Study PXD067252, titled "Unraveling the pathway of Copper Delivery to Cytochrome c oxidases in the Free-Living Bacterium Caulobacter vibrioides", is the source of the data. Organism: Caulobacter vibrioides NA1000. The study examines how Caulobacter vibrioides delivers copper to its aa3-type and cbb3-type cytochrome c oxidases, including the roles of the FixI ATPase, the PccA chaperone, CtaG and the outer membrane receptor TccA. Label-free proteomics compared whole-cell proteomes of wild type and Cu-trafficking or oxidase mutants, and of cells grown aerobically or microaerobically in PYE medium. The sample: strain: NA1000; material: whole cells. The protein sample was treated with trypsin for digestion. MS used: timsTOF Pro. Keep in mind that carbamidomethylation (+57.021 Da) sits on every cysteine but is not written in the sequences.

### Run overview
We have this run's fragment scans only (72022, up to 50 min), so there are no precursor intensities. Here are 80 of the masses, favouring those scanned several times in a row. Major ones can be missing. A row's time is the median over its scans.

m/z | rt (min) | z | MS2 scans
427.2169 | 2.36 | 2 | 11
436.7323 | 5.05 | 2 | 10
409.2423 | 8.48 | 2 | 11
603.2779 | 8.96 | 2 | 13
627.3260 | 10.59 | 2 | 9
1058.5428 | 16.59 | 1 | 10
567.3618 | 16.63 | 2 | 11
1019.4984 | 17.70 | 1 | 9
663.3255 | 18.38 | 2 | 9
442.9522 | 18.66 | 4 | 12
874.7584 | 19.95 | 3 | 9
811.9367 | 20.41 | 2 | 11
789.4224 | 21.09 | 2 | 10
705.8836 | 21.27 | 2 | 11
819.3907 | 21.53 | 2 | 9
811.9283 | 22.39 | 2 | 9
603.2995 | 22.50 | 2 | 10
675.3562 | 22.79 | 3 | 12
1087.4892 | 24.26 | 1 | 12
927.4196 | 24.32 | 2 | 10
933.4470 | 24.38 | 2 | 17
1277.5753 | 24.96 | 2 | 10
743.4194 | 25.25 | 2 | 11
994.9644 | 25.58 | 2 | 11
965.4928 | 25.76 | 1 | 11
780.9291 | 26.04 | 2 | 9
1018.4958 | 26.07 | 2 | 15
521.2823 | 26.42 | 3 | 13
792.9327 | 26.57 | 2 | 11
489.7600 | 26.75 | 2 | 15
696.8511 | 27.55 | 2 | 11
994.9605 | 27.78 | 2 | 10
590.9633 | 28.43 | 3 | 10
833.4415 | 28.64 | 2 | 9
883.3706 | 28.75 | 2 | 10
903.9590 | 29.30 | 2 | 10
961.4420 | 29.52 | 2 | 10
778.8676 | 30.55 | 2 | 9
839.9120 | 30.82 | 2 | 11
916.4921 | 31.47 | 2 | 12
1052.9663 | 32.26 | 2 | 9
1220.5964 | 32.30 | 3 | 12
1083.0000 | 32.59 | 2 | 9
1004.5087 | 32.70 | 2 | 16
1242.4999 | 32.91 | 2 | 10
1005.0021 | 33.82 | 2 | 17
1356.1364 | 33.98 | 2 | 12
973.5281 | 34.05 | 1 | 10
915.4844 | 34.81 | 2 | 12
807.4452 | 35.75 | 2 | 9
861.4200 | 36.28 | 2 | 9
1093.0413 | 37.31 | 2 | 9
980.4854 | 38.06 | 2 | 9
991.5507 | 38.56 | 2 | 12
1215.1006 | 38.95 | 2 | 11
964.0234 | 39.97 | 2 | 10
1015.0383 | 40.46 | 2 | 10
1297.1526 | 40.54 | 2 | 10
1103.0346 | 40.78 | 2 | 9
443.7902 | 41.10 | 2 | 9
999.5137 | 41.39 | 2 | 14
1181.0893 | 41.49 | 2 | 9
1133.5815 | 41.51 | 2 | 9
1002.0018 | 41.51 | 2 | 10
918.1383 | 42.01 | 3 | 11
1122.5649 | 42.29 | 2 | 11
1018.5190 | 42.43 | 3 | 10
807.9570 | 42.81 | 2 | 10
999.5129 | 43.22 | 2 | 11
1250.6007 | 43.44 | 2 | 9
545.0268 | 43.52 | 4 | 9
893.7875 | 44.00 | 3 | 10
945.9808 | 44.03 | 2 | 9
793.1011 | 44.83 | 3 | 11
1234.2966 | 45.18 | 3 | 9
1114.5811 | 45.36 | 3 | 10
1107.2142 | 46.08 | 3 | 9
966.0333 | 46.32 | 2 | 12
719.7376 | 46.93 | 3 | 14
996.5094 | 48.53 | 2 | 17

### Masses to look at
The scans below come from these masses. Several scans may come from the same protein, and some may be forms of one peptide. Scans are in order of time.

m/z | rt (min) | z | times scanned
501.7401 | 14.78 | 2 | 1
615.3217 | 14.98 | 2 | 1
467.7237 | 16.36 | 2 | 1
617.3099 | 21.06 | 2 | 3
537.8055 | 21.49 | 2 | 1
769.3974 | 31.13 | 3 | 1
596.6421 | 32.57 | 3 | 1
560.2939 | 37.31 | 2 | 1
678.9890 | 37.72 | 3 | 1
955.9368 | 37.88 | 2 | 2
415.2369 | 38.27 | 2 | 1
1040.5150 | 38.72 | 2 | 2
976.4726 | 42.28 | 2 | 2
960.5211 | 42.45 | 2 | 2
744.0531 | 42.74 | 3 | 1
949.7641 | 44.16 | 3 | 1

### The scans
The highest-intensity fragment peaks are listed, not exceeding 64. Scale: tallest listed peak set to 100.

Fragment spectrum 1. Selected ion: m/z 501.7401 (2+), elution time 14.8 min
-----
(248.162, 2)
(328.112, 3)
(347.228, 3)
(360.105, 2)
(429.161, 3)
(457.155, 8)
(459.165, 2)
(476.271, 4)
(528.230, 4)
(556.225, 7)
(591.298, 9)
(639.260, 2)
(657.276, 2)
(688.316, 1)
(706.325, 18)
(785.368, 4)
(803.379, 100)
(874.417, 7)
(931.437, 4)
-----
Ion assignments:
y7	803.379
y6	706.325
y5	591.298
internal PDDE	457.155
y8	874.417
internal PDDEV	556.225
y9	931.437
y7-H2O	785.368
y4	476.271
internal PDD	328.112
y3	347.228
internal DDE	360.105
internal PDDEVT	657.276
y2	248.162
y6-H2O	688.316
ID: AGAPDDEVTK 0.99
Protein: Leucine--tRNA ligase (leuS, B8GW27)

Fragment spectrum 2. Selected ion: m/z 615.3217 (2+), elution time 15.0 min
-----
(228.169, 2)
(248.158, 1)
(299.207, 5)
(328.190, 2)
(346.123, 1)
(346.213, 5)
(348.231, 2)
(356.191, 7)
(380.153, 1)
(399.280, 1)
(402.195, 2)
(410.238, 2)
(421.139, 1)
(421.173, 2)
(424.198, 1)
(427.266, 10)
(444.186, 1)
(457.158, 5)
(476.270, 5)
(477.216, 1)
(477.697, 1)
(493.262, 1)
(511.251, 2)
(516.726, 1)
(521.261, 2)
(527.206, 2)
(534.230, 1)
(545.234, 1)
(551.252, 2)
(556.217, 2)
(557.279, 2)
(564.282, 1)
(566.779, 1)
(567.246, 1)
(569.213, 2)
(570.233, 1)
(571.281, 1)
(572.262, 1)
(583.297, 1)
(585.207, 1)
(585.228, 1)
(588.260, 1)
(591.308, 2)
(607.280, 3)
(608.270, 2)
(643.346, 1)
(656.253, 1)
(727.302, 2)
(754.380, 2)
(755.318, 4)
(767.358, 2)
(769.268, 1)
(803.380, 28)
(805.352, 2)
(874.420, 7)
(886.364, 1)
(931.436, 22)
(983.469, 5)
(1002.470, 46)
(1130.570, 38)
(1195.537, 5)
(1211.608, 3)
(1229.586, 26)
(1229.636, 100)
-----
Against scan 1, this peptide measures about 227.16 Da heavier. Shared peaks include that scan's y2, y4, y5, y7, y8 and y9.
Ion assignments:
prec	1229.636
y10	1002.470
y11	1130.570
y7	803.380
y9	931.436
b5	427.266
y8	874.420
internal PDDE	457.158
b3	299.207
y4	476.270
b5-NH3	410.238
b8	754.380
y5	591.308
y7++	402.195
b2	228.169
y11-NH3++	557.279
y2	248.158
ID: VKAGAPDDEVTK 0.99
Protein: Leucine--tRNA ligase (leuS, B8GW27)

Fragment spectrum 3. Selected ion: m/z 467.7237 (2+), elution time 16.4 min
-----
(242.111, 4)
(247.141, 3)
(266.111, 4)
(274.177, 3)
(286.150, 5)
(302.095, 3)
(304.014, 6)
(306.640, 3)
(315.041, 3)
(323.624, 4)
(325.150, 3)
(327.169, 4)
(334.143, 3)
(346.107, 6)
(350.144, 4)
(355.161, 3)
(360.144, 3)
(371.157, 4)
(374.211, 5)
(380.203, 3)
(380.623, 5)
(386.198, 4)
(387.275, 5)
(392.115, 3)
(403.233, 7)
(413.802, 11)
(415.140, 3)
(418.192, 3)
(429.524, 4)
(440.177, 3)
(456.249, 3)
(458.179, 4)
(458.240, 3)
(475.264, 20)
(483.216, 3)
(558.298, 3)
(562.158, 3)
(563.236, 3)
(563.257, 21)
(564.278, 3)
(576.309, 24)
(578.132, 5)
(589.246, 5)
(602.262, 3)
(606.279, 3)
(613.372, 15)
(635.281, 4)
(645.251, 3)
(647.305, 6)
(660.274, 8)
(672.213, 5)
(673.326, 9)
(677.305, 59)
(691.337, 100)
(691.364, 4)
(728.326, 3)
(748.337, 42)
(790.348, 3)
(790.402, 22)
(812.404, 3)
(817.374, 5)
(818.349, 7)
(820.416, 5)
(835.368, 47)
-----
Ion assignments:
y5	677.305
y7	835.368
y6	748.337
y4	563.257
y5-NH3	660.274
y7-NH3	818.349
y3	403.233
y7-H2O	817.374
y3-NH3	386.198
y7++	418.192
b4-NH3	355.161
ID: VSANCIDR 0.99
Protein: Acetyl-coenzyme A synthetase (acsA, Q9A2I0)

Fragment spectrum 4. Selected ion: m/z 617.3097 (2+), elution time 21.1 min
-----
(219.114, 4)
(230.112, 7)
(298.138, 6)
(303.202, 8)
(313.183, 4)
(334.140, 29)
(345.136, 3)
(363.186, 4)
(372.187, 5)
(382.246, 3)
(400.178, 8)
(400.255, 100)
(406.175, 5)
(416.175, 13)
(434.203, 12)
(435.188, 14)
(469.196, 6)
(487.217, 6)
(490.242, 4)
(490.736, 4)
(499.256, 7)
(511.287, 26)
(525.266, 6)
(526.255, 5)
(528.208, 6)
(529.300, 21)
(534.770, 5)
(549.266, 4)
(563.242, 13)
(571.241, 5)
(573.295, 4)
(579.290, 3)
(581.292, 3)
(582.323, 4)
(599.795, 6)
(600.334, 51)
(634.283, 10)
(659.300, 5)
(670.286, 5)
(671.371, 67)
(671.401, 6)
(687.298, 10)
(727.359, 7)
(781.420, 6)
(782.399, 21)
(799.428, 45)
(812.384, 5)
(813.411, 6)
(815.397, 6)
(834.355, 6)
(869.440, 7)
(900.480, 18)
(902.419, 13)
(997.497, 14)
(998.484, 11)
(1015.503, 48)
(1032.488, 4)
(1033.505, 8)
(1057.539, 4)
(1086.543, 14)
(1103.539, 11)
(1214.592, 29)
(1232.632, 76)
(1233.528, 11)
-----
Ion assignments:
y4	400.255
y7	671.371
y6	600.334
y10	1015.503
y8	799.428
b3	334.140
y5-H2O	511.287
y8-NH3	782.399
y5	529.300
y9	900.480
b4	435.188
y10-H2O	997.497
y11	1086.543
internal ADTQ	416.175
b5	563.242
y10-NH3	998.484
b6	634.283
b7-H2O	687.298
y3	303.202
y10-H2O++	499.256
internal TQ	230.112
b8	834.355
y8-H2O	781.420
internal AEP	298.138
y11-H2O++	534.770
internal TQAA	372.187
b2	219.114
y6-H2O	582.323
y4-H2O	382.246
ID: FADTQAAEPVGK 0.99
Protein: Leucine--tRNA ligase (leuS, B8GW27)

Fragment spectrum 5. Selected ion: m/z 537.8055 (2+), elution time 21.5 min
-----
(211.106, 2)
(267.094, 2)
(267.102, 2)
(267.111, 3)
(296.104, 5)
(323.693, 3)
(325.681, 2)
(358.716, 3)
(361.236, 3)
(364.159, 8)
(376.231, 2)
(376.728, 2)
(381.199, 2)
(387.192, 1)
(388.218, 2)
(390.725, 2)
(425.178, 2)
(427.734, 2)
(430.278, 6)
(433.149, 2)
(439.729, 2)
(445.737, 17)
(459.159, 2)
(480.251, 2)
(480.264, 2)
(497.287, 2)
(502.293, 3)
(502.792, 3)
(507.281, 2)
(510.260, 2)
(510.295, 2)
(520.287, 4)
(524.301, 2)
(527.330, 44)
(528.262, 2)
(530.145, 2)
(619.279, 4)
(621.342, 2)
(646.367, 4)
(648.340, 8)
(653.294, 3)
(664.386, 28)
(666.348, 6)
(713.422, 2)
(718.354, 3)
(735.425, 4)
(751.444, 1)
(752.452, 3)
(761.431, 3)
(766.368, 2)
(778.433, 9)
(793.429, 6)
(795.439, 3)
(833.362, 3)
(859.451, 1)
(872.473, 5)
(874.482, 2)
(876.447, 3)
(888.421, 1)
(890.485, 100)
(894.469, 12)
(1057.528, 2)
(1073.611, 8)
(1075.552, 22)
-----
Ion assignments:
y8	890.485
y5	527.330
y6	664.386
internal PEH	364.159
y7	793.429
y4	430.278
y8-H2O	872.473
y9++ isotope	502.792
y9++	502.293
internal EH	267.111
y5-NH3	510.295
y7-H2O++	388.218
ID: ALPEHPLAAR 0.99
Protein: Probable branched-chain-amino-acid aminotransferase (CCNA_03047, A0A0H3CDT0)

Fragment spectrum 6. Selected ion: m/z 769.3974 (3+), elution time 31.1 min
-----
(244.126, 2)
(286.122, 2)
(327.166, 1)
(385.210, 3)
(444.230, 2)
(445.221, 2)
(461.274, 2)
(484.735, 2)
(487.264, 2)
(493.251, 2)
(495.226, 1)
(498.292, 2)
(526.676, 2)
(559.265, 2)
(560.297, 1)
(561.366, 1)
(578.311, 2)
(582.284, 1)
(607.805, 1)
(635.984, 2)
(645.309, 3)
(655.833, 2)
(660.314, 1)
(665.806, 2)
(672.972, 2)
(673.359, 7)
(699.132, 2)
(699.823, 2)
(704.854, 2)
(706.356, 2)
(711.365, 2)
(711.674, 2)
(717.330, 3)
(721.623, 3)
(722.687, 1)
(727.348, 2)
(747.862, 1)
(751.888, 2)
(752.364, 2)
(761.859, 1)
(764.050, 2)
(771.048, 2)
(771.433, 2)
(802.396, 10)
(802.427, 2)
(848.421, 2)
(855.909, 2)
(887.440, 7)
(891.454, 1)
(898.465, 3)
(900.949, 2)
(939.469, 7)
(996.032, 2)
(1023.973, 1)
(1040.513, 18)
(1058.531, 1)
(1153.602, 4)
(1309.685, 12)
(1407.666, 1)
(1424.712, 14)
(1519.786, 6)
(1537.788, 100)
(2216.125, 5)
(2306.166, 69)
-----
Ion assignments: -
ID: unknown

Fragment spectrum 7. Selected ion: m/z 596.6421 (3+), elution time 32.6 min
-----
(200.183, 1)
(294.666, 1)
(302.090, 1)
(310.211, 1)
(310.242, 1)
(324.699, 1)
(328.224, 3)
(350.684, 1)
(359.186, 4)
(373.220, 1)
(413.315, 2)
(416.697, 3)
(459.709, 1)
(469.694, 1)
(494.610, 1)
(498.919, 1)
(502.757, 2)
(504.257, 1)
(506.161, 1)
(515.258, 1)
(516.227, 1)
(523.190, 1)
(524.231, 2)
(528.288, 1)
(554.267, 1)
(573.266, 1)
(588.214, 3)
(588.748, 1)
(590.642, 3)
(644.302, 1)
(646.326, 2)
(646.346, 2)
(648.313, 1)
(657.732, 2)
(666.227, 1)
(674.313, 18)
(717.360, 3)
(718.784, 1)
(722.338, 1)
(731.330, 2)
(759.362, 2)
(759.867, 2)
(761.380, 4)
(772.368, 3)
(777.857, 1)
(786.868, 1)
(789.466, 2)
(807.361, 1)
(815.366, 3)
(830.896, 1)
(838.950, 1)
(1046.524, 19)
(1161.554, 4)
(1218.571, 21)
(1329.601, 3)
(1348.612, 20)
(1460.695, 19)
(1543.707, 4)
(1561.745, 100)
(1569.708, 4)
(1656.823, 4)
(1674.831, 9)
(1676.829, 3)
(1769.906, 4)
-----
Ion assignments:
y13	1561.745
y10	1218.571
y12	1460.695
y8	1046.524
y11++	674.313
y14	1674.831
y9	1161.554
y5++	359.186
y14-H2O	1656.823
prec-H2O+++	590.642
b3	328.224
y11-H2O	1329.601
y5	717.360
y6-NH3	815.366
y13-H2O++	772.368
y6++	416.697
b3-H2O	310.211
y8-NH3++	515.258
y4++	294.666
y12-NH3++	722.338
ID: IITLEGDLTDEQRER 0.99
Protein: OsmC-related redox protein (CCNA_03093, A0A0H3CDX4)

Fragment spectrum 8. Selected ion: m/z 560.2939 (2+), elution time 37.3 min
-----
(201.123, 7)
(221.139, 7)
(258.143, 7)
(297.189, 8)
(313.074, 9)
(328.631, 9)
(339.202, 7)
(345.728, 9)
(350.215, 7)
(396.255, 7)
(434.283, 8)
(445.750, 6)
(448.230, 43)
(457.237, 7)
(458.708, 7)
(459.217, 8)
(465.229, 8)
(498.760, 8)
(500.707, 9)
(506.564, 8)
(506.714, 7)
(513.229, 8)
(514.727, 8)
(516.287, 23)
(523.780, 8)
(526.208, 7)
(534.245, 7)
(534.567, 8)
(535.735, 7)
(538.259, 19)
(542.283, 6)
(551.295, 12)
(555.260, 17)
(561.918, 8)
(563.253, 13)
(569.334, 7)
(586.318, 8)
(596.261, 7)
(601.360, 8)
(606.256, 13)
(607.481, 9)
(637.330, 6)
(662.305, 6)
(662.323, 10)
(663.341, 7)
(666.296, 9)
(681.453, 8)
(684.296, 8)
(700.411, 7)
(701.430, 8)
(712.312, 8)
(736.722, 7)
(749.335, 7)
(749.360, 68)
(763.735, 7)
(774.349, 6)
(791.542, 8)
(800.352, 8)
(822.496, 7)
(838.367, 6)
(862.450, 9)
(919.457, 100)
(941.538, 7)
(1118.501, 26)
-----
Ion assignments:
y8	919.457
y6	749.360
y3	448.230
y4	563.253
prec-H2O++	551.295
y5	662.323
y7	862.450
b2	201.123
b3	258.143
ID: SLGISVDWSR 0.99
Protein: Leucine--tRNA ligase (leuS, B8GW27)

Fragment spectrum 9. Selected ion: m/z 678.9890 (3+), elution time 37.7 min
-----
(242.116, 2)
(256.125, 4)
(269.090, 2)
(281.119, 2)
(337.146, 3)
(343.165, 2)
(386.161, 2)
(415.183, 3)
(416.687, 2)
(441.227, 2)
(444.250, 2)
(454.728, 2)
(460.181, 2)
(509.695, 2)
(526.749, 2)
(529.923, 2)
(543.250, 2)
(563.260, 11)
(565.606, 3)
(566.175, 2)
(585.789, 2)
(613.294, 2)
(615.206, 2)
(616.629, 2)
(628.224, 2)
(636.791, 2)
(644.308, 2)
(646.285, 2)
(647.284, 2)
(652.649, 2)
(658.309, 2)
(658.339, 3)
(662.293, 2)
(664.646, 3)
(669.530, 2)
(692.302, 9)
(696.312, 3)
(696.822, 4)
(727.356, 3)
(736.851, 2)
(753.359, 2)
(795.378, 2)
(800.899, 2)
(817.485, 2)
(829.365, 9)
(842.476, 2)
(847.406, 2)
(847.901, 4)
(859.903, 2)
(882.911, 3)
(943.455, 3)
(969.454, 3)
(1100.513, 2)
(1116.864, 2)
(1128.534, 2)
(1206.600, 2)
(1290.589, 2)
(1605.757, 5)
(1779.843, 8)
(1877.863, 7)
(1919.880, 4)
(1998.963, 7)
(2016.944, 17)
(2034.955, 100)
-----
Ion assignments:
prec	2034.955
y4	563.260
y6	829.365
y5	692.302
y15	1779.843
y13	1605.757
b3	256.125
y17-H2O	1919.880
b8-H2O	727.356
y6++	415.183
y11++	696.312
y17++	969.454
y8-H2O++	526.749
b12	1206.600
y10-H2O++	636.791
y10	1290.589
b4	343.165
b14++	736.851
ID: PGTSSTLTYGQLHEEVCR 0.99
Protein: Acetyl-coenzyme A synthetase (acsA, Q9A2I0)

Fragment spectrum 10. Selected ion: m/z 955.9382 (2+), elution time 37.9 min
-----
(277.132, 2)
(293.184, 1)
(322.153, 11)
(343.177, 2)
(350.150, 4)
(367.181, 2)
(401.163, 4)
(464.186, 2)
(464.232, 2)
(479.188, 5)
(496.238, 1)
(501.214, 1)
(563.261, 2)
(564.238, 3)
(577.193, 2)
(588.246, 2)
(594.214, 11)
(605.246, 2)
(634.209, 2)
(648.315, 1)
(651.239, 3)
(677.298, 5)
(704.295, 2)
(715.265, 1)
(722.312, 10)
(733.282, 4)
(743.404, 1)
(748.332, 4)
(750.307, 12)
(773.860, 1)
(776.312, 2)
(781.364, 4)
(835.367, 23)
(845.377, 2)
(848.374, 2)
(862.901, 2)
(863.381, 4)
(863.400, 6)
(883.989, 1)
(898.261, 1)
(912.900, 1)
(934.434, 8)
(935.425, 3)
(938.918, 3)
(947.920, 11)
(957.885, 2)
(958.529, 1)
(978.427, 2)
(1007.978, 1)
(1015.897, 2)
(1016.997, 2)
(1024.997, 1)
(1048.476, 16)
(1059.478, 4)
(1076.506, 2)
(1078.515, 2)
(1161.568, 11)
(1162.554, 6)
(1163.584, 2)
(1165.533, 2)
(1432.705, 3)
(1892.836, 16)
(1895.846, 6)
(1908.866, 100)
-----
Against scan 3, this peptide measures about 976.43 Da heavier. Shared peaks include that scan's y4, y5, y6 and y7.
Ion assignments:
y7	835.367
y9	1048.476
b6	750.307
y10	1161.568
a2	322.153
b4	594.214
a6	722.312
y8	934.434
b7	863.400
y5	677.298
b3	479.188
internal EDGV	401.163
b2	350.150
y6	748.332
b9-NH3	1059.478
y14++	781.364
b5	651.239
y13	1432.705
y15++	862.901
b9	1076.506
y4	563.261
b7-H2O	845.377
ID: WYEDGVLNVSANCIDR 0.99
Protein: Acetyl-coenzyme A synthetase (acsA, Q9A2I0)

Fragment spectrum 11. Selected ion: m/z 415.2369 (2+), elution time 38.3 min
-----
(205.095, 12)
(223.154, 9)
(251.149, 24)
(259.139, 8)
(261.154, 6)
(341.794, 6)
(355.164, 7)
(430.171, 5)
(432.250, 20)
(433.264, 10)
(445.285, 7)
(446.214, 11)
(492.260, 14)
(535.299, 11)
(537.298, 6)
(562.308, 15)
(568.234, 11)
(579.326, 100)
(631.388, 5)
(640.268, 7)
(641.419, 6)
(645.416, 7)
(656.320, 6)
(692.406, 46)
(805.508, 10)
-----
Ion assignments:
y5	579.326
y6	692.406
b2	251.149
y4	432.250
y5-NH3	562.308
internal FG	205.095
a2	223.154
y2-NH3	259.139
ID: HLFGVTR 0.95
Protein: Methyltransferase (CCNA_00227, A0A0H3C429)

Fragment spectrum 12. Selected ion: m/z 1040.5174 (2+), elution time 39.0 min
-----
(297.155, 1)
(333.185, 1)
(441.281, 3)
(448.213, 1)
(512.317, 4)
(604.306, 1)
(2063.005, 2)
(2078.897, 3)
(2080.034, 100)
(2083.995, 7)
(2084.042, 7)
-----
Ion assignments:
prec	2080.034
b5	512.317
b4	441.281
y3	333.185
y6	604.306
y4	448.213
ID: KNVVAPEDIFEAYGVDSAR 0.90
Protein: Leucine--tRNA ligase (leuS, B8GW27)

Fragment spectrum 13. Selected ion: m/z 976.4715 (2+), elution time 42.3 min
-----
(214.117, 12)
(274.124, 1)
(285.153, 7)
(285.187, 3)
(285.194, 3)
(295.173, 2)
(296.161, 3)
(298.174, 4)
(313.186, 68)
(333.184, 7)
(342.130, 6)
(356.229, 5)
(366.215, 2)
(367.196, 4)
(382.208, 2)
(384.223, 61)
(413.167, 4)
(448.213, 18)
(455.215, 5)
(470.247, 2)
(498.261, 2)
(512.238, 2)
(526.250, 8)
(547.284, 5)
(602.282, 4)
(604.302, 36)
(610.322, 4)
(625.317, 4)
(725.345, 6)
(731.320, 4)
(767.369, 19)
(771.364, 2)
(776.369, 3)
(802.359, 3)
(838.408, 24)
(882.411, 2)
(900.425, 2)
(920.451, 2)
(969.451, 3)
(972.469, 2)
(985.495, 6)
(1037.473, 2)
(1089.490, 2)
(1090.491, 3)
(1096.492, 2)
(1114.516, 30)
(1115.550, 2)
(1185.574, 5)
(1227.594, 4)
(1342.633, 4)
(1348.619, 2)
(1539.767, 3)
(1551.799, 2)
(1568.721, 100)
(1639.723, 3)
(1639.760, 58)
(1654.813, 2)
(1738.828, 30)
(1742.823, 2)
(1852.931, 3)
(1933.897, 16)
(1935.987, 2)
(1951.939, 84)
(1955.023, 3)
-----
Relative to scan 12, this peptide measures about 128.09 Da lighter. Shared peaks include that scan's y3, y4 and y6. Moved by the same mass: that scan's b4 to 313.186 (b3 here), b5 to 384.223 (b4 here).
Ion assignments:
y14	1568.721
prec	1951.939
b3	313.186
b4	384.223
y15	1639.760
y6	604.302
y10	1114.516
y16	1738.828
y8	838.408
y7	767.369
y4	448.213
b2	214.117
y3	333.184
b9	985.495
b7	725.345
internal PED	342.130
a4	356.229
y5	547.284
internal PEDI	455.215
b11	1185.574
internal APED	413.167
y11	1227.594
b4-NH3	367.196
internal PEDIFE	731.320
y12	1342.633
b6	610.322
internal PEDIF	602.282
b3-NH3	296.161
a3	285.194
b3-H2O	295.173
b4-H2O	366.215
y10-H2O	1096.492
ID: NVVAPEDIFEAYGVDSAR 0.99
Protein: Leucine--tRNA ligase (leuS, B8GW27)

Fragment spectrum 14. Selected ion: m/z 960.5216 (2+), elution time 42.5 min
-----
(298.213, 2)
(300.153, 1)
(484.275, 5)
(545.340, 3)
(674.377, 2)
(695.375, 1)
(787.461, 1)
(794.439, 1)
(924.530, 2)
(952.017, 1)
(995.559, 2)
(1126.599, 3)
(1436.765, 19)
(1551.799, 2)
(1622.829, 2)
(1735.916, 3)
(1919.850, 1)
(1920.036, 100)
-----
Ion assignments:
prec	1920.036
y13	1436.765
b5	484.275
y10	1126.599
y16	1735.916
y5	545.340
b3	298.213
y15	1622.829
y14	1551.799
y9	995.559
y6	674.377
y8	924.530
prec-NH3++	952.017
b8	794.439
y7	787.461
internal LAD	300.153
b7	695.375
ID: IALADPNVMAHLEGLTVR 0.99
Protein: Leucine--tRNA ligase (leuS, B8GW27)

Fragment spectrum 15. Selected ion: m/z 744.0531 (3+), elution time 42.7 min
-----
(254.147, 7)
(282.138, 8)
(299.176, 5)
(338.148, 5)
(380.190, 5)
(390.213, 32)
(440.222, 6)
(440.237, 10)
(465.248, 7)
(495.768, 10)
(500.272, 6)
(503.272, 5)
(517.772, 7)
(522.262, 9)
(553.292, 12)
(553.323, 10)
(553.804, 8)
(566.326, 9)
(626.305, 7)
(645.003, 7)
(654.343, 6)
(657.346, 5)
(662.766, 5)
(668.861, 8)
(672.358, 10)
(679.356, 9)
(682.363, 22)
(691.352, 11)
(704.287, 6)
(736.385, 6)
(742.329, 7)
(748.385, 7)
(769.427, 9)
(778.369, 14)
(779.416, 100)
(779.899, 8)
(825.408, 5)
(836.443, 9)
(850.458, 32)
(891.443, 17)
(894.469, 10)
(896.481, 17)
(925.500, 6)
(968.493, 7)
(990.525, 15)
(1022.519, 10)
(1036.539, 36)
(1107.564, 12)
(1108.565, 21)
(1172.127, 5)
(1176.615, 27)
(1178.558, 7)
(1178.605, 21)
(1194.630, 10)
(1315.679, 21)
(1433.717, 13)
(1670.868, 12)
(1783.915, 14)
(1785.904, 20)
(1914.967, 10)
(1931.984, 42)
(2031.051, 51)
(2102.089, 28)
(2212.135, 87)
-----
Ion assignments:
y7	779.416
y18	2031.051
y17	1931.984
y9	1036.539
y8	850.458
y7++	390.213
y19	2102.089
b11-H2O	1176.615
y6	682.363
y12	1315.679
y11	1178.605
b13-H2O	1433.717
y15	1670.868
y10	1107.564
b10-H2O++	553.292
y4	440.237
b11	1194.630
y17-NH3	1914.967
y5	553.323
b7-NH3	769.427
b9-H2O++	517.772
internal EHA	338.148
b3	299.176
internal LEH	380.190
ID: QAVFNILEHAAWAPELHGAR 0.99
Protein: Methyltransferase (CCNA_00227, A0A0H3C429)

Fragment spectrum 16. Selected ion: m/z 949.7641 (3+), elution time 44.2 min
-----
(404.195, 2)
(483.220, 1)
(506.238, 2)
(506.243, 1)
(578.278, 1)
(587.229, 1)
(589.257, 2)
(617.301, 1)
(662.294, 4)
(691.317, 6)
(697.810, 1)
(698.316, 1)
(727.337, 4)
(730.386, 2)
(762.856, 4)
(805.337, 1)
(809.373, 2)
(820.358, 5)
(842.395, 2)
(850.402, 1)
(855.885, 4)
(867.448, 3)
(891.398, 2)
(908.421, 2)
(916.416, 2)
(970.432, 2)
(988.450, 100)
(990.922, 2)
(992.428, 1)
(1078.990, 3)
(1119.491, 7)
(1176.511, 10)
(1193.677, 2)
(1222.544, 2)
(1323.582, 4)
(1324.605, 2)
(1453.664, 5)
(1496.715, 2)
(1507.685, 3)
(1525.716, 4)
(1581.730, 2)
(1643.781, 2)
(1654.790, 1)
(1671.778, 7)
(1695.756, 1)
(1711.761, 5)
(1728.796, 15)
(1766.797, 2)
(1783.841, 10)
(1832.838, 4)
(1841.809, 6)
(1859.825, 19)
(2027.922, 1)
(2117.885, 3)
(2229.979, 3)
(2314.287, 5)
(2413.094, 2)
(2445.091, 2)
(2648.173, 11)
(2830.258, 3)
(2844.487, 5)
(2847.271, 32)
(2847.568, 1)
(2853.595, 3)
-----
Ion assignments:
y9	988.450
prec	2847.271
b17	1859.825
b16	1728.796
y24	2648.173
y11	1176.511
b15	1671.778
y10	1119.491
b17-H2O	1841.809
y6	691.317
b16-NH3	1711.761
y7	820.358
b13	1453.664
y12++	662.294
b14++	762.856
y12	1323.582
b16-H2O++	855.885
b13++	727.337
b14-NH3	1507.685
y19	2117.885
b8	867.448
b20++	1078.990
a15	1643.781
b4	404.195
y22++	1222.544
y9-H2O	970.432
y4	506.238
y8	891.398
y24++	1324.605
y18++	990.922
b23	2413.094
b7	730.386
internal PMGWD	587.229
b6	617.301
y13++ isotope	698.316
b19	2027.922
y13++	697.810
internal PAENA	483.220
ID: AQGFNVLHPMGWDAFGMPAENAAMER 0.99
Protein: Leucine--tRNA ligase (leuS, B8GW27)

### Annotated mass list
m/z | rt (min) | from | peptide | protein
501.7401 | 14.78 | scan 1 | AGAPDDEVTK | leuS
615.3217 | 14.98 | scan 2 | VKAGAPDDEVTK | leuS
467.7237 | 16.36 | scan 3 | VSANCIDR | acsA
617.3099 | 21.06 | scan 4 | FADTQAAEPVGK | leuS
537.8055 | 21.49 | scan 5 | ALPEHPLAAR | Probable branched-chain-amino-acid aminotransferase (A0A0H3CDT0)
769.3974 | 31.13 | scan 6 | unassigned | -
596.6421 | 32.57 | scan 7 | IITLEGDLTDEQRER | OsmC-related redox protein (A0A0H3CDX4)
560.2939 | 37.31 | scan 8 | SLGISVDWSR | leuS
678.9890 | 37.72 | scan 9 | PGTSSTLTYGQLHEEVCR | acsA
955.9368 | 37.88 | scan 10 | WYEDGVLNVSANCIDR | acsA
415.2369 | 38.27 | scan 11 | HLFGVTR | Methyltransferase (A0A0H3C429)
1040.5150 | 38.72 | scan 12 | KNVVAPEDIFEAYGVDSAR | leuS
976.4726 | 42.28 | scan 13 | NVVAPEDIFEAYGVDSAR | leuS
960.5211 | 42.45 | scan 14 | IALADPNVMAHLEGLTVR | leuS
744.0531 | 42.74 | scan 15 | QAVFNILEHAAWAPELHGAR | Methyltransferase (A0A0H3C429)
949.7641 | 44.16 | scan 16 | AQGFNVLHPMGWDAFGMPAENAAMER | leuS

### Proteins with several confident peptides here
- Scans 1, 2, 4, 8, 12, 13, 14 and 16: 8 peptides of Leucine--tRNA ligase (leuS, B8GW27). These scans cover residues 68-93, 114-123, 513-524, 629-647 and 817-846 of its 861 residues.
- Scans 3, 9 and 10: 3 peptides of Acetyl-coenzyme A synthetase (acsA, Q9A2I0). These scans cover residues 70-85 and 103-120 of its 647 residues.
- Scans 11 and 15: 2 peptides of Methyltransferase (CCNA_00227, A0A0H3C429). These scans cover residues 30-49 and 93-99 of its 188 residues.